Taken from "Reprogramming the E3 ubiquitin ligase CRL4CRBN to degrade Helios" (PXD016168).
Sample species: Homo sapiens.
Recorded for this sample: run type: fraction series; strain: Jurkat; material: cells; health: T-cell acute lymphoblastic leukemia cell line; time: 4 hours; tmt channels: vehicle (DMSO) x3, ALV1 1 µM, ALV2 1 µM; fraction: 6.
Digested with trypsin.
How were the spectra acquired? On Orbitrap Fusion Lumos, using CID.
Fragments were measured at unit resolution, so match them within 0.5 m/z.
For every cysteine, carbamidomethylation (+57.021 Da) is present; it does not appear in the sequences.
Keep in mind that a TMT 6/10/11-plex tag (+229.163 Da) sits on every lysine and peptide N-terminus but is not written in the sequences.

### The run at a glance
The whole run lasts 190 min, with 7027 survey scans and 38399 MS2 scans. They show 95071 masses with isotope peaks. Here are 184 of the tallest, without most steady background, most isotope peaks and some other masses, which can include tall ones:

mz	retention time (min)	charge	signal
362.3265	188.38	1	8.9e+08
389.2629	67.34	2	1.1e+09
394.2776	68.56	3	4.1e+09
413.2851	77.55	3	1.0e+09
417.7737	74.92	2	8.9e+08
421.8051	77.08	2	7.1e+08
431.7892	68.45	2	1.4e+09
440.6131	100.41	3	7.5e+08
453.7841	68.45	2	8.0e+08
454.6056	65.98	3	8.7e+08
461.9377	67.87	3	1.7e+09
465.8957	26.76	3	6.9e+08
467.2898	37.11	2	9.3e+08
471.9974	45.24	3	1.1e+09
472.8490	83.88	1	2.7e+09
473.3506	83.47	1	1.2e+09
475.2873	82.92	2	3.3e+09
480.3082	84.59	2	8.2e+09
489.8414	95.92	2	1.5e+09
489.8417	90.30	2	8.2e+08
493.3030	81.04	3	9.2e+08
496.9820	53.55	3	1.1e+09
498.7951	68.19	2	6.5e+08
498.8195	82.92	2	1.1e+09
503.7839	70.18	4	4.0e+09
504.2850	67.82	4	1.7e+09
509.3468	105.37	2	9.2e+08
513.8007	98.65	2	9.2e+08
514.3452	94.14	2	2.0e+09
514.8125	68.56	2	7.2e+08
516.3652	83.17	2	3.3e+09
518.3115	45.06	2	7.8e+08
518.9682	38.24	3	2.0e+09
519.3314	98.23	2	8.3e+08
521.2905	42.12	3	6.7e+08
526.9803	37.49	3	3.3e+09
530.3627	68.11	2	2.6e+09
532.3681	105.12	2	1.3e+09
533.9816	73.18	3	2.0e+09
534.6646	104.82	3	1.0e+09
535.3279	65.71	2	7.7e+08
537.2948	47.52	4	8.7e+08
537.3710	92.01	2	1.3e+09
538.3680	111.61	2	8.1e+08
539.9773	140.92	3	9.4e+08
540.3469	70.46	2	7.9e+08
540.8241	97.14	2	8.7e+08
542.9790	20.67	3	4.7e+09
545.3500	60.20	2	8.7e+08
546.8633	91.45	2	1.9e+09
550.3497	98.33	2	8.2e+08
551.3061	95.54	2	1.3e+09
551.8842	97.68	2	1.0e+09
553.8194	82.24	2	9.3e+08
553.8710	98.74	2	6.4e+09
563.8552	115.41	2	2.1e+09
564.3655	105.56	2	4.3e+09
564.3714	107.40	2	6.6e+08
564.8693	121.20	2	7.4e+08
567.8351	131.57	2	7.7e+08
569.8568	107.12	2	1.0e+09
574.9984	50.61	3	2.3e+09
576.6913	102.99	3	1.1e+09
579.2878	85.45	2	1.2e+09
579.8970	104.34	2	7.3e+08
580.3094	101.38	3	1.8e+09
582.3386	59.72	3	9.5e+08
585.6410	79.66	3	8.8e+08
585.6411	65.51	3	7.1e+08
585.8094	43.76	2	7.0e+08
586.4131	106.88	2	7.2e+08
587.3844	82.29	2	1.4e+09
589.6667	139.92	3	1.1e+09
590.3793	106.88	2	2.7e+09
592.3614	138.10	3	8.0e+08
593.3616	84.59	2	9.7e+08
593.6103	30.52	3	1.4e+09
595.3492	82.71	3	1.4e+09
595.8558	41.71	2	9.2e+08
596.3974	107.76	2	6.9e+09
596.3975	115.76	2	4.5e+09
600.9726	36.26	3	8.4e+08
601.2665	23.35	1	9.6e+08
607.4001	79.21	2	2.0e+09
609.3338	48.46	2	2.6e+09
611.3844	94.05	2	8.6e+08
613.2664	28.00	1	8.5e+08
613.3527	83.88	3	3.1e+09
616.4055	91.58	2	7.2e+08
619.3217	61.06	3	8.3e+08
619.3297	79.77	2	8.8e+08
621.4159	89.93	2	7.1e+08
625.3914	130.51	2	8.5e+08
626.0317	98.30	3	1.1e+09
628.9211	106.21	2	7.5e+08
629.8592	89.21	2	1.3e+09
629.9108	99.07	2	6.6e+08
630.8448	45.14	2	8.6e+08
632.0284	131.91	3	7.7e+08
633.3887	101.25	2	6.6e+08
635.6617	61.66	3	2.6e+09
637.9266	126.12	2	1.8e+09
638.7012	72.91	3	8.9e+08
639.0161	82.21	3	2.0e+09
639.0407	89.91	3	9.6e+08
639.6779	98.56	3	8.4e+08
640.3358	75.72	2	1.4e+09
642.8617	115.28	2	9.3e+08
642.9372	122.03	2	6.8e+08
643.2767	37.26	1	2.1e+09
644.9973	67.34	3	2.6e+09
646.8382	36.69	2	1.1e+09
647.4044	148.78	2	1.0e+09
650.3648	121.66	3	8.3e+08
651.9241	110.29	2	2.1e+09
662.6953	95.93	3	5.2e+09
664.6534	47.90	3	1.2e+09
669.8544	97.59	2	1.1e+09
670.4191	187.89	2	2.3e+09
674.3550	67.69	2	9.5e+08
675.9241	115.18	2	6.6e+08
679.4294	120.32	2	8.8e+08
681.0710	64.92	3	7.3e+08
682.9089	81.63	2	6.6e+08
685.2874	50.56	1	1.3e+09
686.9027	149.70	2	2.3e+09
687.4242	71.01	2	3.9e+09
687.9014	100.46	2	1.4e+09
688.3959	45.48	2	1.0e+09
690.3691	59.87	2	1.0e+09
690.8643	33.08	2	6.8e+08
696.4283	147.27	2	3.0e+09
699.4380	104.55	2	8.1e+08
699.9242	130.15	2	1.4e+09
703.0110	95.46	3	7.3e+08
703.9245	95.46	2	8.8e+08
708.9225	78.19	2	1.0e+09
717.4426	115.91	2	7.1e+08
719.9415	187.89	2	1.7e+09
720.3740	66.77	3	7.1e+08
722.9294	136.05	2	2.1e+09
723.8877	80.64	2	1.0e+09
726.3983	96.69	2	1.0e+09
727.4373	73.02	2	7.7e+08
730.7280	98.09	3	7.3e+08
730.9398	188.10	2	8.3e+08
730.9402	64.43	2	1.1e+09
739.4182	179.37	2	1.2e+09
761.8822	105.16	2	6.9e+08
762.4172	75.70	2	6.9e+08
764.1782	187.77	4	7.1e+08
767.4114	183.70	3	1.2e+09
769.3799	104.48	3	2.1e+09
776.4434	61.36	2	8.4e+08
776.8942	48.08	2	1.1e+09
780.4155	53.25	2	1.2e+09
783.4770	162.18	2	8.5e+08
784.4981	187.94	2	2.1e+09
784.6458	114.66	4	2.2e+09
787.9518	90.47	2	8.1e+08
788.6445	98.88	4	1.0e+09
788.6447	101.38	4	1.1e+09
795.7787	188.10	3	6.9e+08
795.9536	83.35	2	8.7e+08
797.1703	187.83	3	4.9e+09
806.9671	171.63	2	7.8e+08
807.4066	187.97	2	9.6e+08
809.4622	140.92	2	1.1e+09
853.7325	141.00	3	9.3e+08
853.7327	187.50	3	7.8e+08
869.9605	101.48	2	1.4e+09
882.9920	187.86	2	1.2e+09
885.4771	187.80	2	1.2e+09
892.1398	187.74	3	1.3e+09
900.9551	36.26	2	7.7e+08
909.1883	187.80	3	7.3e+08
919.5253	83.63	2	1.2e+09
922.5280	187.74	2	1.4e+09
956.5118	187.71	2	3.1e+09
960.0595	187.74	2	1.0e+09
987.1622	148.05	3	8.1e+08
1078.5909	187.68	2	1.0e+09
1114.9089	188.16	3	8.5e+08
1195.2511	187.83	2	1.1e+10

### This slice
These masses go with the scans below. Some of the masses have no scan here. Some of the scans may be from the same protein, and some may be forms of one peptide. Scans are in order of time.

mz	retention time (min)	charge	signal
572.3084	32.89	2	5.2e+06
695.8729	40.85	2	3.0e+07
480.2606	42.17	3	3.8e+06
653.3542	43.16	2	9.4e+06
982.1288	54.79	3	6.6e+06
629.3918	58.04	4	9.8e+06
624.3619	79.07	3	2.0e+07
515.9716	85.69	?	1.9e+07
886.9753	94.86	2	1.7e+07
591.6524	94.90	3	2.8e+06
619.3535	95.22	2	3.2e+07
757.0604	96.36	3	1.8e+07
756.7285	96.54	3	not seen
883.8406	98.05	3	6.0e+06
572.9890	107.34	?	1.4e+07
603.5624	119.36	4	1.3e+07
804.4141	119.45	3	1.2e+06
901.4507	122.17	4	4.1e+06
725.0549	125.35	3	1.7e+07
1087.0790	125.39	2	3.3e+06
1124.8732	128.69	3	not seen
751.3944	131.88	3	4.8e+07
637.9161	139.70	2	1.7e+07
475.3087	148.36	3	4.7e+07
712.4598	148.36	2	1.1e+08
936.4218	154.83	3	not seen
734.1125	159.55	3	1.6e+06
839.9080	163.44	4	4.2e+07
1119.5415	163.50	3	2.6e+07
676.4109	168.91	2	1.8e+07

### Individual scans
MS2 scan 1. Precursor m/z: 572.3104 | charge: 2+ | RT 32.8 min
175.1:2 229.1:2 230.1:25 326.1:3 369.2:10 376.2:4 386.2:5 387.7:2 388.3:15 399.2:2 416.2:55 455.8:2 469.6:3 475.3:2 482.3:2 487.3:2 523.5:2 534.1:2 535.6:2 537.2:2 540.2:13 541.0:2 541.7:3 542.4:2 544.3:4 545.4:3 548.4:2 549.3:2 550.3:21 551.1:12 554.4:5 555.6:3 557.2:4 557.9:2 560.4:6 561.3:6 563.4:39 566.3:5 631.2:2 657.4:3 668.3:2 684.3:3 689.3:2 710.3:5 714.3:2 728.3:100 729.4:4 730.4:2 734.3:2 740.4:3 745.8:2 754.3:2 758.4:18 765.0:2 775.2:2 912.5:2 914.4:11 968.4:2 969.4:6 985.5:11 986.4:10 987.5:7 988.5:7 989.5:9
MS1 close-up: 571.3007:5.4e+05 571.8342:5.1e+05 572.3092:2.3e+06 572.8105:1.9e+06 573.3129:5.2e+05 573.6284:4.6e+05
Ion assignments:
y1 +R 175.1
y4 +PGG 386.2
y5 +T 487.3
y6 +G 544.3
y7 +S 631.2
y8 +P 728.3
b1 +W 416.2
b4 +PSG 657.4
b5 +T 758.4
b7 +PG 912.5
b8 +G 969.4
y4-NH3 369.2
y8-H2O 710.3
b5-H2O 740.4
a1 388.3
prec-H2O++ 563.4
y8 isotope 729.4
Ranking:
  WPSGTPGGR | 0.99
From: DENN domain-containing protein 4B (DENND4B, O75064)

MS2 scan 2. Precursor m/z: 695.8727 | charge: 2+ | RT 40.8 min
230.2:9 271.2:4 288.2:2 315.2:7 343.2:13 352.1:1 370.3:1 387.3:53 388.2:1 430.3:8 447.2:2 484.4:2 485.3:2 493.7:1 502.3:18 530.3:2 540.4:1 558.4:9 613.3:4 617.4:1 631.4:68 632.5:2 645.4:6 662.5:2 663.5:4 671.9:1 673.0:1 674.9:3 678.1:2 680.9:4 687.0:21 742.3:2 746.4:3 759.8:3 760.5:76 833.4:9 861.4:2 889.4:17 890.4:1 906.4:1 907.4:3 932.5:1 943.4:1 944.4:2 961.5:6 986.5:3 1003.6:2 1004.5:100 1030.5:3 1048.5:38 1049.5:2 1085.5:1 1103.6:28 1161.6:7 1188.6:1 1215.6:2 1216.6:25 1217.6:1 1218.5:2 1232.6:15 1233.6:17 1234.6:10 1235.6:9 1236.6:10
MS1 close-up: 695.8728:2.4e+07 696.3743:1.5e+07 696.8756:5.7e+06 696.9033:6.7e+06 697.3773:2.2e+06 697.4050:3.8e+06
Ion assignments:
y2 +IR 288.2
y3 +V 387.3
y4 +D 502.3
y5 +E 631.4
y6 +D 746.4
y7 +S 833.4
y8 +Q 961.5
y9 +S 1048.5
b1 +L 343.2
b2 +S 430.3
b3 +Q 558.4
b4 +S 645.4
b5 +D 760.5
b6 +E 889.4
b7 +D 1004.5
b8 +V 1103.6
b9 +I 1216.6
y2-NH3 271.2
y4-NH3 485.3
y5-H2O 613.3
y8-NH3 944.4
y9-H2O 1030.5
b3-H2O 540.4
b5-H2O 742.3
b7-H2O 986.5
b8-H2O 1085.5
a1 315.2
a3 530.3
a6 861.4
prec-H2O++ 687.0
y3 isotope 388.2
y5 isotope 632.5
b6 isotope 890.4
y9 isotope 1049.5
b9 isotope 1217.6
Ranking:
  LSQSDEDVIR | 0.99
From: WD repeat-containing protein 26 (WDR26, Q9H7D7)

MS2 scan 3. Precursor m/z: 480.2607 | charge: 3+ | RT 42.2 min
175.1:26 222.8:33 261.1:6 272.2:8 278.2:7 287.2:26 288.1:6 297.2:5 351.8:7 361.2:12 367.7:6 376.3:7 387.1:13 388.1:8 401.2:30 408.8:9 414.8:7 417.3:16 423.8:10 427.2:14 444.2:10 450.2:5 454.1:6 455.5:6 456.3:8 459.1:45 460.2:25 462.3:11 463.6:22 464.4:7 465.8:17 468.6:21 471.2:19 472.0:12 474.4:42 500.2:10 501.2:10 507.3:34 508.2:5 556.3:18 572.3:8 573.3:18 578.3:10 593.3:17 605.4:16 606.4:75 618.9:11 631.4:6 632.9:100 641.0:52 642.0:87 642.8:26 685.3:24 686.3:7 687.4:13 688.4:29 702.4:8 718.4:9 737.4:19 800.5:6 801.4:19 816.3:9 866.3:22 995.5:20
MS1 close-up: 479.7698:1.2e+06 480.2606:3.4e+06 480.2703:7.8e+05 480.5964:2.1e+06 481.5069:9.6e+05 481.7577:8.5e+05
Ion assignments:
y1 +R 175.1
y3 +IR 444.2
y3++ 222.8
y4 +E 573.3
y5 +E 702.4
y5++ 351.8
y6++ +M 417.3
b1 +G 287.2
b2 +Y 450.2
b3 +G 507.3
b4 +V 606.4
b5 +M 737.4
b6 +E 866.3
b7 +E 995.5
b9++ +IR 632.9
y4-NH3 556.3
y5-NH3 685.3
a4 578.3
prec-H2O+++ 474.4
b3 isotope 508.2
y5-NH3 isotope 686.3
Ranking:
  GYGVMEEIRR | 0.99
From: Kelch-like protein 18 (KLHL18, O94889)

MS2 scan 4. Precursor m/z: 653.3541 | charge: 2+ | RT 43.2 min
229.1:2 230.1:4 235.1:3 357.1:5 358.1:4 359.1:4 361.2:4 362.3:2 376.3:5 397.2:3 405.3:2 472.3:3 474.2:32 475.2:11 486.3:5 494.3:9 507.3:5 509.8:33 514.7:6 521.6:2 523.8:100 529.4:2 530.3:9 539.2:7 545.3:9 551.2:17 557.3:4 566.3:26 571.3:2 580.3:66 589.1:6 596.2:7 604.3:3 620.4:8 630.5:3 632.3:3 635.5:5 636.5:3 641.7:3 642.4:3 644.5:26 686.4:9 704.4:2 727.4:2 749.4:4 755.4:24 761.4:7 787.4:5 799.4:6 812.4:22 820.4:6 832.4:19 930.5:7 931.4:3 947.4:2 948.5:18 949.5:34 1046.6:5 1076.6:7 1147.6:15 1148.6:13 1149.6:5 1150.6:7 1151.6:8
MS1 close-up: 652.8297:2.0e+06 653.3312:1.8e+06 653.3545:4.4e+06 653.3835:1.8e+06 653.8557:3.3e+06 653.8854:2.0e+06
Ion assignments:
y3 +HLQ 397.2
y4 +P 494.3
y5 +G 551.2
y7 +PI 761.4
y8 +A 832.4
y9 +D 947.4
b1 +E 359.1
b2 +D 474.2
b3 +A 545.3
b4 +P 642.4
b5 +I 755.4
b6 +G 812.4
b8 +PH 1046.6
b8++ 523.8
b9++ +L 580.3
y9-NH3 930.5
a5 727.4
prec-H2O++ 644.5
b2 isotope 475.2
y9-NH3 isotope 931.4
Ranking:
  EDAPIGPHLQ | 0.98
From: Eukaryotic translation initiation factor 3 subunit A (EIF3A, Q14152)

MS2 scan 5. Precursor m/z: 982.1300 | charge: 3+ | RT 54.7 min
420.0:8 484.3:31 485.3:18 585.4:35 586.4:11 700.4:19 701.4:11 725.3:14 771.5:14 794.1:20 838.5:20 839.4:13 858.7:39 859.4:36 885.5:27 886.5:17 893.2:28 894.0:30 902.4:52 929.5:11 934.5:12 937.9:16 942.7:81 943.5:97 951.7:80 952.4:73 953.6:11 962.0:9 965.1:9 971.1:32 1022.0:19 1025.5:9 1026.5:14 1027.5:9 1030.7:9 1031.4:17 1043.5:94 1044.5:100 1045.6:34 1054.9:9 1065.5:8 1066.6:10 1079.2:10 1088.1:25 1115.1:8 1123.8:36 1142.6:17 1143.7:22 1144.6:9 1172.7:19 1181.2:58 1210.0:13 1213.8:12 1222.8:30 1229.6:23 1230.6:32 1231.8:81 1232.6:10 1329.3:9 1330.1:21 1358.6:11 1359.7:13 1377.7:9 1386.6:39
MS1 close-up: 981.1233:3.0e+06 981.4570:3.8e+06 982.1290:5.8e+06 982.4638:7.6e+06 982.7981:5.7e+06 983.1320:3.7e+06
Ion assignments:
y4 484.3
y5 +T 585.4
y6 +D 700.4
y7 +A 771.5
y8 +N 885.5
y10 +GT 1043.5
y11 +V 1142.6
y12 +S 1229.6
y13 +E 1358.6
b4 725.3
b5 +I 838.5
b5++ 420.0
b7 +IN 1065.5
b11++ 794.1
b12++ +E 858.7
b14++ +SV 951.7
b16++ +GT 1030.7
b22++ 1329.3
y10-H2O 1025.5
y10-NH3 1026.5
b6-NH3 934.5
b15-H2O++ 971.1
y5 isotope 586.4
y6 isotope 701.4
b5 isotope 839.4
y8 isotope 886.5
y10-NH3 isotope 1027.5
Ranking:
  NDHEIINCSNCESVGTNADTPVLR | 0.99
From: SCL-interrupting locus protein (STIL, Q15468)

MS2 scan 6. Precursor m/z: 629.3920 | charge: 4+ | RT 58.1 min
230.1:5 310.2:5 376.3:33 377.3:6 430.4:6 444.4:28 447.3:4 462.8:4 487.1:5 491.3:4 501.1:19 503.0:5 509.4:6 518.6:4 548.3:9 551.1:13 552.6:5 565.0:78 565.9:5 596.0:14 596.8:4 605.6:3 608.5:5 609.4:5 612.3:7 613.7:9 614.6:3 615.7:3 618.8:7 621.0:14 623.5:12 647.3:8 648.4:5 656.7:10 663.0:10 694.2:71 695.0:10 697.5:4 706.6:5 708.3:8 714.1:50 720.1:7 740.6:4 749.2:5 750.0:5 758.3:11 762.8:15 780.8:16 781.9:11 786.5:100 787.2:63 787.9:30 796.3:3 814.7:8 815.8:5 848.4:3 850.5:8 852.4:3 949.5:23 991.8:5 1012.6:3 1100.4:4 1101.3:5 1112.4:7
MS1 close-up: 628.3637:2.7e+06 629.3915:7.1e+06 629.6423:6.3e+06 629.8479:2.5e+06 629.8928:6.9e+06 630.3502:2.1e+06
Ion assignments:
y1 +K 376.3
y2 +D 491.3
y3 +G 548.3
y4 +V 647.3
y7++ +SVK 596.0
y9++ +PV 694.2
y11++ +IQ 814.7
b5++ 444.4
b6++ +I 501.1
b7++ +Q 565.0
b8++ +P 613.7
b9++ +V 663.0
b10++ +S 706.6
b12+++ +VK 623.5
b13+++ +V 656.7
b14++ +G 1012.6
b15+++ +D 714.1
y10++ or b4 758.3
y1 isotope 377.3
Ranking:
  GKGGEIQPVSVKVGDK | 0.99
From: 10 kDa heat shock protein, mitochondrial (HSPE1, P61604)

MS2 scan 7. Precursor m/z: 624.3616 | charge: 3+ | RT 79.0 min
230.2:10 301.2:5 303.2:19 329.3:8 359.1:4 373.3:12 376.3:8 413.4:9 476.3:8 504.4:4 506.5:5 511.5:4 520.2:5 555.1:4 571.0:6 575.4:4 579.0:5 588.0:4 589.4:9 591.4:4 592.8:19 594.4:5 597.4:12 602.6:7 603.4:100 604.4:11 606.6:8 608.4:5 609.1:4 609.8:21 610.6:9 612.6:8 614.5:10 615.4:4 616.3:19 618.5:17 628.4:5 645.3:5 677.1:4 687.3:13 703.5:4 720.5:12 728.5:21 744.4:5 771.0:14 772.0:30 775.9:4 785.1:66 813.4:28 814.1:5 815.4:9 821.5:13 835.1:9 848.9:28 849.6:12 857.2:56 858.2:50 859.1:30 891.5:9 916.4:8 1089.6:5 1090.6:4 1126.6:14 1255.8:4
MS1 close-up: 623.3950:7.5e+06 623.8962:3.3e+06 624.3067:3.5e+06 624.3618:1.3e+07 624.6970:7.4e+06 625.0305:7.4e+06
Ion assignments:
y3 +GAR 303.2
y6 +PSE 616.3
y7 +A 687.3
y8 +Q 815.4
y9 +T 916.4
y11 +PL 1126.6
y14++ +FLR 772.0
b1 +V 329.3
b2 +F 476.3
b3 +L 589.4
b4++ +R 373.3
b8++ 592.8
b9 +A 1255.8
b9++ 628.4
b10++ +P 677.1
b11++ +S 720.5
b12++ +E 785.1
b13++ +G 813.4
b14++ +A 848.9
b4-NH3 728.5
b12-H2O++ 775.9
a1 301.2
prec-H2O+++ 618.5
Ranking:
  VFLRPLTQAPSEGAR | 0.99
From: DENN domain-containing protein 4B (DENND4B, O75064)

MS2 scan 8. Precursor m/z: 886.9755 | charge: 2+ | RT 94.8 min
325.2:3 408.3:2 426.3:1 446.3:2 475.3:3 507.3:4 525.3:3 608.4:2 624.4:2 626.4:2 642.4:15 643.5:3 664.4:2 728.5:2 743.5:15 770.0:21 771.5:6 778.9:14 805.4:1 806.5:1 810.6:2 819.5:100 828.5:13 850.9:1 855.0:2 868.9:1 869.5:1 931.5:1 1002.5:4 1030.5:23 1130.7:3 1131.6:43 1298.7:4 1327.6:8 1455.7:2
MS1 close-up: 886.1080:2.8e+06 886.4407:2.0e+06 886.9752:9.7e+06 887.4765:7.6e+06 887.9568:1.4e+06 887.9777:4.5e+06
Ion assignments:
y4 446.3
y6 +PV 642.4
y7 +T 743.5
y10 +QCV 1130.7
y12 +PA 1298.7
b3 +ASS 475.3
b6 +PAQ 771.5
b7 +C 931.5
b8 +V 1030.5
b9 +T 1131.6
b11 +PV 1327.6
y6-H2O 624.4
Ranking:
  ASSPAQCVTPVQTVV | 0.99
From: Phosphatidylinositol-3,5-bisphosphate 3-phosphatase MTMR2 (MTMR2, Q13614)

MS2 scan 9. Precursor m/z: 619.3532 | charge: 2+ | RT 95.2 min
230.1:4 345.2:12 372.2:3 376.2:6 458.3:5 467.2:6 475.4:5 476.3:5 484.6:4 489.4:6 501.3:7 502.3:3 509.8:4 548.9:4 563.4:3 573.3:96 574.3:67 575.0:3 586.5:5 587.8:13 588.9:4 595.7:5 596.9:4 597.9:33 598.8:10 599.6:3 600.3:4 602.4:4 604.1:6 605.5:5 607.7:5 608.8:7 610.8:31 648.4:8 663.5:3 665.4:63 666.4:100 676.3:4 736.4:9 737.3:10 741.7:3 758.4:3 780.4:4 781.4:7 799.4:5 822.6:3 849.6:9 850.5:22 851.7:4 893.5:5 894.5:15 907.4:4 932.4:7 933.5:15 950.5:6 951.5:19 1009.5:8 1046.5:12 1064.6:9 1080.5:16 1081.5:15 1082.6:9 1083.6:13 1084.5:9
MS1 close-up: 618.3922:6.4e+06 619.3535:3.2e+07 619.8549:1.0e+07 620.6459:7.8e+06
Ion assignments:
y5 665.4
y6 +D 780.4
y7 +L 893.5
b1 +D 345.2
b2 +L 458.3
b3 +D 573.3
b4 +Y 736.4
b5 +L 849.6
b6 +T 950.5
y3-NH3 372.2
y5-NH3 648.4
b6-H2O 932.4
prec-H2O++ 610.8
Ranking:
  DLDYLTIR | 0.99
From: 5-taurinomethyluridine-[tRNA] synthase subunit MTO1, mitochondrial (MTO1, Q9Y2Z2)

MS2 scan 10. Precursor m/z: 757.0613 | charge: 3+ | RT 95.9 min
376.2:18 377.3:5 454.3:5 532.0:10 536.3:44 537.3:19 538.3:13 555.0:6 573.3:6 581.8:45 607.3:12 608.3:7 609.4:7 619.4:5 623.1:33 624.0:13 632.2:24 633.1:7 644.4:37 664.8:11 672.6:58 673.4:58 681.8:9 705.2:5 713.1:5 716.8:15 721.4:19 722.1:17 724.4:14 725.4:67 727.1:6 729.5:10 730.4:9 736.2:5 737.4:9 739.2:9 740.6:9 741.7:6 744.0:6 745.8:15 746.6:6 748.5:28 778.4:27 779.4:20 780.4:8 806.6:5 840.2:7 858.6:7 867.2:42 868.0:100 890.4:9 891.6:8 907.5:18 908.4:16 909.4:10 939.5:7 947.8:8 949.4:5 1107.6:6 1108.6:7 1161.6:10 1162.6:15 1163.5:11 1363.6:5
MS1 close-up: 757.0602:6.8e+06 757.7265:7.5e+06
Ion assignments:
y1 +K 376.2
y2 +C 536.3
y3 +A 607.3
y4 +N 721.4
y5 +G 778.4
y6 +E 907.5
y6++ 454.3
y8 +TV 1107.6
y11++ +ENV 725.4
b3 +M[Oxidation]EL 619.4
b7++ 532.0
b8 +V 1161.6
b9++ +T 632.2
b10++ +V 681.8
b11++ +E 745.8
b14++ +GNA 867.2
y6-NH3 890.4
b9-H2O++ 623.1
b10-H2O++ 672.6
y2 isotope 537.3
Ranking:
  M[Oxidation]ELSLENVTVEGNACK picked at isotope +1 | 0.98
From: Telomere-associated protein RIF1 (RIF1, Q5UIP0)

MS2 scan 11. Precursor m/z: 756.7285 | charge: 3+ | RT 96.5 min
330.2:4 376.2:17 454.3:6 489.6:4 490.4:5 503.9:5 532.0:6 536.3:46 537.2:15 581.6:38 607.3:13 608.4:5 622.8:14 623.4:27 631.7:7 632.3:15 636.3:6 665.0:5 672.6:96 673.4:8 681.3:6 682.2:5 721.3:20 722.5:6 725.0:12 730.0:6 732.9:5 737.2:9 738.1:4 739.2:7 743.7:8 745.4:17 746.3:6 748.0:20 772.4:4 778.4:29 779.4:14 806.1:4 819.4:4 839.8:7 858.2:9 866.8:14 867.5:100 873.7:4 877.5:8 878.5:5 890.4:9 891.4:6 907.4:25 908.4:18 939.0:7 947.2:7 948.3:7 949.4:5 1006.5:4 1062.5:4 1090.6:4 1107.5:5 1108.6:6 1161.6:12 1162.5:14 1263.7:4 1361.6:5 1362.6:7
Ion assignments:
y1 +K 376.2
y2 +C 536.3
y3 +A 607.3
y4 +N 721.3
y5 +G 778.4
y6 +E 907.4
y6++ 454.3
y7 +V 1006.5
y7++ 503.9
y8 +T 1107.5
b5 819.4
b7 +EN 1062.5
b8 +V 1161.6
b8++ 581.6
b10 +TV 1361.6
b10++ 681.3
b14++ 866.8
y6-NH3 890.4
b9-H2O++ 622.8
b10-H2O++ 672.6
y2 isotope 537.2
y3 isotope 608.4
y4 isotope 722.5
y5 isotope 779.4
y6-NH3 isotope 891.4
y6 isotope 908.4
Ranking:
  M[Oxidation]ELSLENVTVEGNACK | 0.99
From: Telomere-associated protein RIF1 (RIF1, Q5UIP0)

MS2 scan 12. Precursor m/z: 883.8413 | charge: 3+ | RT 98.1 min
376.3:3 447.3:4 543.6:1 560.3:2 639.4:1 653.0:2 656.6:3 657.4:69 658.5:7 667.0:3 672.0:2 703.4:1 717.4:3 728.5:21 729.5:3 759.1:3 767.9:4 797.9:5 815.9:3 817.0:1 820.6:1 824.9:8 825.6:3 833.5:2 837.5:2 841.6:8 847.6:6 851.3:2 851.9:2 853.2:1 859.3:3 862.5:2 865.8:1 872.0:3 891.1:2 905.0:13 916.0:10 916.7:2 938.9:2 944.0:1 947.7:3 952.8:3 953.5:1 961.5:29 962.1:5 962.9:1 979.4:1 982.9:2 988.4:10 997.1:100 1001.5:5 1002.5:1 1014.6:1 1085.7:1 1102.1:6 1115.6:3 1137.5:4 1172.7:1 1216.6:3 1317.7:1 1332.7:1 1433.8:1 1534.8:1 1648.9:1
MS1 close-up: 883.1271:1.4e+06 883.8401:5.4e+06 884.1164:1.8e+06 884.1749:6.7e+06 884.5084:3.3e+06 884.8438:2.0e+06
Ion assignments:
y1 +K 376.3
y2 +A 447.3
y4 +PL 657.4
y5 +A 728.5
y6 +L 841.6
y7 +C 1001.5
y8 +N 1115.6
y9 +T 1216.6
y10 +T 1317.7
b8++ 667.0
b9 +T 1433.8
b9++ 717.4
b10++ +T 767.9
b11 +N 1648.9
b11++ 824.9
b12++ +C 905.0
b13++ +L 961.5
b14++ +A 997.1
b16++ +PL 1102.1
b17++ +A 1137.5
b10-H2O++ 759.1
b11-H2O++ 815.9
b14-H2O++ or b14-NH3++ 988.4
y4 isotope 658.5
y5 isotope 729.5
y7 isotope 1002.5
Ranking:
  KIISNASCTTNCLAPLAK | 0.99
From: Glyceraldehyde-3-phosphate dehydrogenase (GAPDH, P04406)

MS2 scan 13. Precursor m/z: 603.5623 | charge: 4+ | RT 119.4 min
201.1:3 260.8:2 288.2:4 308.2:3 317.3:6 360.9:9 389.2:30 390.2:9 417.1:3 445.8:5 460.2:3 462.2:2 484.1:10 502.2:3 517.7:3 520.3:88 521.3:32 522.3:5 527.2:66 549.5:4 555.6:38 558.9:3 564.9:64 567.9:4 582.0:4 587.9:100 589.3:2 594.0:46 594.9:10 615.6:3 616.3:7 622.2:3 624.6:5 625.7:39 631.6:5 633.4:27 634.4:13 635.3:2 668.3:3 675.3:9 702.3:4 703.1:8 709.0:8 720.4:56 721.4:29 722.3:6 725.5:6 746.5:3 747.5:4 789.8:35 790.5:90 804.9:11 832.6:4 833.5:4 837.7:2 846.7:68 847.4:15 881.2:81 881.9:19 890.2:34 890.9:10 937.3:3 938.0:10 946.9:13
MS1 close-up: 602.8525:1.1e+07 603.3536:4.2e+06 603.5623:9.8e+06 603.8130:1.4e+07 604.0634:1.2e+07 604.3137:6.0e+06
Ion assignments:
y2 +LR 288.2
y3 +T 389.2
y4 +M 520.3
y5 +I 633.4
y6 +S 720.4
y6++ 360.9
y7 +I 833.5
b10++ 725.5
b10+++ 484.1
b11++ +E 789.8
b11+++ 527.2
b12++ +I 846.7
b12+++ 564.9
b13++ +S 890.2
b13+++ 594.0
b14++ +I 946.9
b15+++ +M 675.3
y4-H2O 502.2
y5-NH3 616.3
y6-H2O 702.3
b13-H2O++ 881.2
y3 isotope 390.2
y4 isotope 521.3
y5 isotope 634.4
y6 isotope 721.4
Ranking:
  LIEHCDHISDEISIMTLR | 0.99
From: FHF complex subunit HOOK interacting protein 2A (FHIP2A, Q5W0V3)

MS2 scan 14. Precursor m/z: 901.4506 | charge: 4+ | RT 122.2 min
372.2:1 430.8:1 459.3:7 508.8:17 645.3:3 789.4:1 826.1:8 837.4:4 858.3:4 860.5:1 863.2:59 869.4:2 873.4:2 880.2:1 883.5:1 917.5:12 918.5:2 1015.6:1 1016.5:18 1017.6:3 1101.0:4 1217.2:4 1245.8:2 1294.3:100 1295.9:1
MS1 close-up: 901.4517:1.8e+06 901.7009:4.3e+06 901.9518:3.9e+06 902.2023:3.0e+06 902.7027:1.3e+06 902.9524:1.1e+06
Ion assignments:
y23++ 1217.2
y25++ +PG 1294.3
y25+++ 863.2
b4 645.3
b6 +SG 789.4
b7 +A 860.5
b8 +G 917.5
b8++ 459.3
b9 +V 1016.5
b9++ 508.8
b8 isotope 918.5
b9 isotope 1017.6
Ranking:
  NTTVSGAGVPGPLPDFGLEESGHSNSTITTSSTR | 0.60
From: Desmoglein-2 (DSG2, Q14126), if the peptide is right

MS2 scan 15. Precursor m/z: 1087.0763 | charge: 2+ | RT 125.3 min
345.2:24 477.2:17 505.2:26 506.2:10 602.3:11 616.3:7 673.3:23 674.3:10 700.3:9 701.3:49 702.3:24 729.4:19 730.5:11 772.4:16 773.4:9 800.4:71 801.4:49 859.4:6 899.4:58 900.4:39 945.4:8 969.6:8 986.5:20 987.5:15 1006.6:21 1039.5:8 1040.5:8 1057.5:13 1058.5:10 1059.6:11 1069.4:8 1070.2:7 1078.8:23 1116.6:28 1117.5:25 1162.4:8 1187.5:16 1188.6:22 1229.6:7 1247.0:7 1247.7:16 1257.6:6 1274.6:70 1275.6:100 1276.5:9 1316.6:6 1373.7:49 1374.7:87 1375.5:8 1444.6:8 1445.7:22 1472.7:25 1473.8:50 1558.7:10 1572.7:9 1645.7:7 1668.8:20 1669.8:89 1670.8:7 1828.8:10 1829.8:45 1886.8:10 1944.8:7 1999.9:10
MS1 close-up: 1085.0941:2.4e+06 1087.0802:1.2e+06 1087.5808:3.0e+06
Ion assignments:
y5 616.3
y6 +L 729.4
y8 +SE 945.4
y9 +N 1059.6
y10 +G 1116.6
y11 +A 1187.5
y12 +S 1274.6
y13 +V 1373.7
y14 +V 1472.7
y16 +PV 1668.8
y17 +C 1828.8
b1 +D 345.2
b2 +C 505.2
b3 +P 602.3
b4 +V 701.3
b5 +V 800.4
b6 +V 899.4
b7 +S 986.5
b8 +A 1057.5
b12 1444.6
y12-NH3 1257.6
b8-H2O 1039.5
b8-NH3 1040.5
a2 477.2
a4 673.3
a5 772.4
b2 isotope 506.2
b4 isotope 702.3
y6 isotope 730.5
b6 isotope 900.4
b7 isotope 987.5
b8 isotope 1058.5
y10 isotope 1117.5
Ranking:
  DCPVVVSAGNSELSLQLR | 0.99
From: Sorting nexin-17 (SNX17, Q15036)

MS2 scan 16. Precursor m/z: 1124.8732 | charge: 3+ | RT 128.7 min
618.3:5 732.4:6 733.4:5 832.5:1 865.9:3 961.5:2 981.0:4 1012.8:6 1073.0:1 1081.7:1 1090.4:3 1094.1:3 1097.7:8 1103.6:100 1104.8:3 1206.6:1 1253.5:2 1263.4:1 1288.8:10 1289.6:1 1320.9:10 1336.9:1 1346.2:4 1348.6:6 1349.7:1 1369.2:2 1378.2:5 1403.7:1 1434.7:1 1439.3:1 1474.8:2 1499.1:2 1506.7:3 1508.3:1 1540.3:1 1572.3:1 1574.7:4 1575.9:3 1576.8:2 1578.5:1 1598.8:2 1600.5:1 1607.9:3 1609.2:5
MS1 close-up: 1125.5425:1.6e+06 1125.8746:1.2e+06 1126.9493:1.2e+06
Ion assignments:
y4 732.4
y9 1348.6
y11 +PE 1574.7
y12++ +R 865.9
y23++ 1506.7
b4 618.3
b8 1090.4
b9 +Y 1253.5
b15++ 1012.8
b23++ 1499.1
y19++ or b20++ 1320.9
y9 isotope 1349.7
y11 isotope 1575.9
Ranking:
  MAADDVEEYM[Oxidation]IERPEPEFQDLNEK | 0.99
From: Programmed cell death protein 10 (PDCD10, Q9BUL8)

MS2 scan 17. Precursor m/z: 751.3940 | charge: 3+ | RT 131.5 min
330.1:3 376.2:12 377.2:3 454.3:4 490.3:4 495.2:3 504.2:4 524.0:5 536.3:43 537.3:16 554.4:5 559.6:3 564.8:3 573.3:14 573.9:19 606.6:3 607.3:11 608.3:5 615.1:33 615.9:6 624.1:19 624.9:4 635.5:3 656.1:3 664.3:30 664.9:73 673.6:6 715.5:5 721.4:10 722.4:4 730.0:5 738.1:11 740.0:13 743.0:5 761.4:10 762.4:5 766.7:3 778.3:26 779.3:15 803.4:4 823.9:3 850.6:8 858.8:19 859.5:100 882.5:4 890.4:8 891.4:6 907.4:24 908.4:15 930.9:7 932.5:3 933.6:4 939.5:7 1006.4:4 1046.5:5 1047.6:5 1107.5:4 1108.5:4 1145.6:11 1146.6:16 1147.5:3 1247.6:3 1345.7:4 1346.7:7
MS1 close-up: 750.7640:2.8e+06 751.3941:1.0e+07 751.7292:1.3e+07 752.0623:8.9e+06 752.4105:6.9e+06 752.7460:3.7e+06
Against scan 11, this peptide measures about 16.00 Da lighter. Recurring here: scan 11's y2, y3, y4, y5, y6, y6++, y7 and y8. Shifted by that mass, divided by the ion's charge: scan 11's b5 to 803.4, b7 to 1046.5, b8 to 1145.6, b8++ to 573.3, b10 to 1345.7.
Ion assignments:
y1 +K 376.2
y2 +C 536.3
y3 +A 607.3
y4 +N 721.4
y5 +G 778.3
y6 +E 907.4
y6++ 454.3
y7 +V 1006.4
y8 +T 1107.5
y8++ 554.4
b2 +ME 490.3
b5 +LSL 803.4
b6 +E 932.5
b7 +N 1046.5
b8 +V 1145.6
b8++ 573.3
b9++ +T 624.1
b10 +V 1345.7
b11++ +E 738.1
b14++ +GNA 858.8
y5-NH3 761.4
y6-NH3 890.4
b9-H2O++ 615.1
b10-H2O++ 664.3
y1 isotope 377.2
y2 isotope 537.3
y3 isotope 608.3
y4 isotope 722.4
y5-NH3 isotope 762.4
y5 isotope 779.3
y6 isotope 908.4
Ranking:
  MELSLENVTVEGNACK | 0.99
From: Telomere-associated protein RIF1 (RIF1, Q5UIP0)

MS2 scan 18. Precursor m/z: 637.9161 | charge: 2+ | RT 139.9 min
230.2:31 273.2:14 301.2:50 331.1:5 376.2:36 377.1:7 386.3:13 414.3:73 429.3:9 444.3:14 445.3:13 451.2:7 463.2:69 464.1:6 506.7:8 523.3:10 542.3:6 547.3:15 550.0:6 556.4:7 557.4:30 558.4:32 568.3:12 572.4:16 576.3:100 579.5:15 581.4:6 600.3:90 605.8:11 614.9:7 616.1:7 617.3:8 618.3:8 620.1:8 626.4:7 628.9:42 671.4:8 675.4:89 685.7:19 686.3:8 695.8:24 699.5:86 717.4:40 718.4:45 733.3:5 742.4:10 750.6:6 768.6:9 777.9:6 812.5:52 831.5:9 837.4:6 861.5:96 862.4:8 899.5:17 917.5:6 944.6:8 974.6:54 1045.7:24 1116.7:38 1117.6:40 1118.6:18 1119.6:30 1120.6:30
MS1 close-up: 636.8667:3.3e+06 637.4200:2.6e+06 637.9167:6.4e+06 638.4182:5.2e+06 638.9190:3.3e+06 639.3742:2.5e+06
Ion assignments:
y1 +K 376.2
y2 +S 463.2
y3 +I 576.3
y4 +V 675.4
y5 +W 861.5
y6 +L 974.6
b1 +A 301.2
b2 +L 414.3
b3 +W 600.3
b4 +V 699.5
b5 +I 812.5
b6 +S 899.5
y3-H2O 558.4
a1 273.2
a2 386.3
a3 572.4
a4 671.4
prec-H2O++ 628.9
y1 isotope 377.1
y2 isotope 464.1
y5 isotope 862.4
Ranking:
  ALWVISK | 0.99
From: Telomere-associated protein RIF1 (RIF1, Q5UIP0)

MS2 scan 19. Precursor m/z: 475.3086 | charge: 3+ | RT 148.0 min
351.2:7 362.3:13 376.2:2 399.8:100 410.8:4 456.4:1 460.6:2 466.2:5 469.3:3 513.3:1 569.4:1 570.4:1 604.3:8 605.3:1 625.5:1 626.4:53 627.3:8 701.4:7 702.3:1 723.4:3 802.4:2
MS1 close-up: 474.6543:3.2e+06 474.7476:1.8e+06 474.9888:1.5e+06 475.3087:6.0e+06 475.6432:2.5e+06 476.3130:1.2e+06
Ion assignments:
y3 +PMK 604.3
y4 +P 701.4
y4++ 351.2
y5++ +P 399.8
b4 626.4
b5 +P 723.4
b5++ 362.3
b6++ +P 410.8
prec-H2O+++ 469.3
y3 isotope 605.3
b4 isotope 627.3
y4 isotope 702.3
Ranking:
  GLLLPPPMK | 0.99
From: Eukaryotic translation initiation factor 5B (EIF5B, O60841)

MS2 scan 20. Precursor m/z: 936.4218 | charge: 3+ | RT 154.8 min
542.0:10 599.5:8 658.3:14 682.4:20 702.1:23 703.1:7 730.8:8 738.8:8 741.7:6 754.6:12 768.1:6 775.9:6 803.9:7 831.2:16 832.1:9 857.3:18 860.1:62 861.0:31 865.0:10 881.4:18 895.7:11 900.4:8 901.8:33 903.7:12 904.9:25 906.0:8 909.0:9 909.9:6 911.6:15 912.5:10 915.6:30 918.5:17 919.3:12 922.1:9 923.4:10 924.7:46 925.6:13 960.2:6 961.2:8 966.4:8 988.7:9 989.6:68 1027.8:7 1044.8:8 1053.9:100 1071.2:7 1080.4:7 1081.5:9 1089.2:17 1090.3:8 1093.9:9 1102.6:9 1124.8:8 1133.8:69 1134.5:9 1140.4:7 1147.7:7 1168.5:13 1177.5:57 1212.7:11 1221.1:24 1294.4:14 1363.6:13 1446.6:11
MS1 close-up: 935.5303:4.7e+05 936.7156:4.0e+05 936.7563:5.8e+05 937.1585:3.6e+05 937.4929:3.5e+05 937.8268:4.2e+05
Ion assignments:
y5 542.0
y6 +C 702.1
y7 +E 831.2
y8 +E 960.2
y9 +E 1089.2
y17++ 1027.8
y20++ +GPA 1140.4
b10 1363.6
b10++ 682.4
b13++ +QNI 860.1
b14++ +E 924.7
b16++ +EE 1053.9
b17++ +C 1133.8
b18++ +S 1177.5
b19++ +S 1221.1
y9-H2O 1071.2
b14-H2O++ 915.6
y6 isotope 703.1
y7 isotope 832.1
y9 isotope 1090.3
Ranking:
  IWGPAPFIDHQNIEEECSSM[Oxidation]DS | 0.99
From: WD repeat-containing protein 26 (WDR26, Q9H7D7)

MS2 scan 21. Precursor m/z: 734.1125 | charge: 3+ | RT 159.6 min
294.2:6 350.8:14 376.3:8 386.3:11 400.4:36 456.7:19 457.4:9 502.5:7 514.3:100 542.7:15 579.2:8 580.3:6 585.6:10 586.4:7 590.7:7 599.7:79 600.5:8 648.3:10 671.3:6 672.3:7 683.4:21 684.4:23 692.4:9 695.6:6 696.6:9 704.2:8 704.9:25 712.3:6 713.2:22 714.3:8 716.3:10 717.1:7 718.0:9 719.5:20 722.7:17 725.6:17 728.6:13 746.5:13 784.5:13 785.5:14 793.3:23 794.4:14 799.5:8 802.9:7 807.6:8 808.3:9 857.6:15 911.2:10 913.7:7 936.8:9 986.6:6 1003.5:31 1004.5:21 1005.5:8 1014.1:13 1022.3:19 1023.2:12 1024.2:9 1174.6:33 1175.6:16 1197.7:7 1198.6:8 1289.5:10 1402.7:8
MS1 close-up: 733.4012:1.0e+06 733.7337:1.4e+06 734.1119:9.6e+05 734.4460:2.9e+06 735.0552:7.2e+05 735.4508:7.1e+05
Ion assignments:
y4 579.2
y5 +I 692.4
y6 +T 793.3
y8 +PI 1003.5
y8++ 502.5
y10 +GN 1174.6
y14++ 807.6
b1++ +K 294.2
b2++ +L 350.8
b3 +V 799.5
b3++ 400.4
b4++ +I 456.7
b5++ +N 514.3
b6++ +G 542.7
b7 +N 1197.7
b7++ 599.7
b8++ +P 648.3
b9++ +I 704.9
b14++ 1014.1
y8-NH3 986.6
b2-NH3 683.4
b9-H2O++ 695.6
a2 672.3
y6 isotope 794.4
y8 isotope 1004.5
y10 isotope 1175.6
Ranking:
  KLVINGNPITIFQER | 0.99
From: Glyceraldehyde-3-phosphate dehydrogenase (GAPDH, P04406)

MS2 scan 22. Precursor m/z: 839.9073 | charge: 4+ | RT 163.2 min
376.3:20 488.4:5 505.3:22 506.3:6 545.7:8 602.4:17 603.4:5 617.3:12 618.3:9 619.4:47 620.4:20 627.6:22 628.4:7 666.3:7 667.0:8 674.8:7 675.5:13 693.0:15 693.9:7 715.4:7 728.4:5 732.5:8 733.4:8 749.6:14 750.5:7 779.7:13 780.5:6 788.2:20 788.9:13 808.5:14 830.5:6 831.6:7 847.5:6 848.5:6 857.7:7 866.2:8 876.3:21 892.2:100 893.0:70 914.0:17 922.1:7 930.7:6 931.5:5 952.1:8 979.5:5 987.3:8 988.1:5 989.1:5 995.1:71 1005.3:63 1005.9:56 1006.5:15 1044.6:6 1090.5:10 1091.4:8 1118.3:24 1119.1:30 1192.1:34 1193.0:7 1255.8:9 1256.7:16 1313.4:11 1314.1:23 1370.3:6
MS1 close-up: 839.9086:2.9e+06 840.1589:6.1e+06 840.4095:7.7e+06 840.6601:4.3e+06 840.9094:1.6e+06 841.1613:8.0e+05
Against scan 16, the neutral mass is about 16.00 Da lighter. Shared peaks include that scan's b8, y4 and y12++. Shifted by that mass, divided by the ion's charge: that scan's b15++ to 1005.3.
Ion assignments:
y1 +K 376.3
y2 +E 505.3
y3 +N 619.4
y4 +L 732.5
y5 +D 847.5
y9++ 674.8
y11++ +PE 788.2
y12++ +R 866.2
y13++ +E 930.7
y14++ +I 987.3
y20+++ 914.0
b8 1090.5
b10++ +YM 693.0
b11++ +I 749.6
b13++ +ER 892.2
b15++ +PE 1005.3
b17++ +PE 1118.3
b19++ +FQ 1255.8
b20++ +D 1313.4
y3-NH3 602.4
y5-NH3 830.5
y2 isotope 506.3
y3-NH3 isotope 603.4
y3 isotope 620.4
b8 isotope 1091.4
Ranking:
  MAADDVEEYMIERPEPEFQDLNEK | 0.99
From: Programmed cell death protein 10 (PDCD10, Q9BUL8)

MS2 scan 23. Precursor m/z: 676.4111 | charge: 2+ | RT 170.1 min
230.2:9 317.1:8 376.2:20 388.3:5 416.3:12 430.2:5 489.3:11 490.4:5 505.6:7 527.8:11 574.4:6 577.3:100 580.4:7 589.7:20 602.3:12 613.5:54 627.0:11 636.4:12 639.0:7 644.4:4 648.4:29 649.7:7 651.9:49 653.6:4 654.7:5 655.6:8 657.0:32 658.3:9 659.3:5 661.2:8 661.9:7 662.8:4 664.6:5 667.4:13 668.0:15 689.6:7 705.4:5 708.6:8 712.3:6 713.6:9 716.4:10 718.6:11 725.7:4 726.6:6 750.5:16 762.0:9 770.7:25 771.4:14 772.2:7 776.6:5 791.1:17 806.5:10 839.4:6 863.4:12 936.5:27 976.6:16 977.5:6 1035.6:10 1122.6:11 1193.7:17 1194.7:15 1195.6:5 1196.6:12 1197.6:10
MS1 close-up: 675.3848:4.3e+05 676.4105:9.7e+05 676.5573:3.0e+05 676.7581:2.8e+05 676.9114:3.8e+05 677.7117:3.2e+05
Ion assignments:
y1 +K 376.2
y2 +L 489.3
y3 +F 636.4
y4 +N 750.5
y5 +W 936.5
y6 +V 1035.6
b1 +S 317.1
b2 +V 416.3
b3 +W 602.3
b4 +N 716.4
b5 +F 863.4
b6 +L 976.6
a2 388.3
a3 574.4
prec-H2O++ 667.4
b6 isotope 977.5
Ranking:
  SVWNFLK | 0.99
From: Peroxisomal biogenesis factor 3 (PEX3, P56589)

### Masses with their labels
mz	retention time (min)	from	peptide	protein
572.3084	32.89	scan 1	WPSGTPGGR	DENND4B
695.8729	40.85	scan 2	LSQSDEDVIR	WDR26
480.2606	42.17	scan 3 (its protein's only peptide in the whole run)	GYGVMEEIRR	KLHL18 (rests on one peptide)
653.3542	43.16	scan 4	EDAPIGPHLQ	EIF3A
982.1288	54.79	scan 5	NDHEIINCSNCESVGTNADTPVLR	STIL
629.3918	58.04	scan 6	GKGGEIQPVSVKVGDK	HSPE1
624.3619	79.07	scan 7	VFLRPLTQAPSEGAR	DENND4B
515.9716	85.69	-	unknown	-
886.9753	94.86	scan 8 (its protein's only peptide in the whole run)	ASSPAQCVTPVQTVV	MTMR2 (rests on one peptide)
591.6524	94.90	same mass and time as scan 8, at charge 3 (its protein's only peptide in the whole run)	ASSPAQCVTPVQTVV	MTMR2 (rests on one peptide)
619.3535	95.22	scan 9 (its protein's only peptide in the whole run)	DLDYLTIR	MTO1 (rests on one peptide)
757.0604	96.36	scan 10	M[Oxidation]ELSLENVTVEGNACK picked at isotope +1	RIF1
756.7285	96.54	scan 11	M[Oxidation]ELSLENVTVEGNACK	RIF1
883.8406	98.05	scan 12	KIISNASCTTNCLAPLAK	GAPDH
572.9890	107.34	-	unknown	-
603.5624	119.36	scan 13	LIEHCDHISDEISIMTLR	FHIP2A
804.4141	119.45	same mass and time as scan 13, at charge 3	LIEHCDHISDEISIMTLR	FHIP2A
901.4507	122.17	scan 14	NTTVSGAGVPGPLPDFGLEESGHSNSTITTSSTR (uncertain)	DSG2, if the peptide is right
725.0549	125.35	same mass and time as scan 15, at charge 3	DCPVVVSAGNSELSLQLR	SNX17
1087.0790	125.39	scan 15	DCPVVVSAGNSELSLQLR	SNX17
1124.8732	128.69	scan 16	MAADDVEEYM[Oxidation]IERPEPEFQDLNEK	PDCD10
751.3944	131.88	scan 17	MELSLENVTVEGNACK	RIF1
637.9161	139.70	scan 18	ALWVISK	RIF1
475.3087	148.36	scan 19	GLLLPPPMK	EIF5B
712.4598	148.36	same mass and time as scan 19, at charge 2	GLLLPPPMK	EIF5B
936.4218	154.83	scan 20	IWGPAPFIDHQNIEEECSSM[Oxidation]DS	WDR26
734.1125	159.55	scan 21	KLVINGNPITIFQER	GAPDH
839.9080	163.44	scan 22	MAADDVEEYMIERPEPEFQDLNEK	PDCD10
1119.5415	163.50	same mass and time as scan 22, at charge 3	MAADDVEEYMIERPEPEFQDLNEK	PDCD10
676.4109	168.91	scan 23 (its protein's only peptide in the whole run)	SVWNFLK	PEX3 (rests on one peptide)

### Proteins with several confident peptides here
- Scans 1 and 7: 2 peptides of DENN domain-containing protein 4B (DENND4B, O75064). These scans cover residues 583-597 and 863-871 of its 1496 residues.
- Scans 2 and 20: 2 peptides of WD repeat-containing protein 26 (WDR26, Q9H7D7). These scans cover residues 120-129 and 640-661 of its 661 residues.
- Scans 10, 11, 17 and 18: 2 peptides of Telomere-associated protein RIF1 (RIF1, Q5UIP0). These scans cover residues 119-125 and 1890-1905 of its 2472 residues.
- Scans 12 and 21: 2 peptides of Glyceraldehyde-3-phosphate dehydrogenase (GAPDH, P04406). These scans cover residues 66-80 and 145-162 of its 335 residues.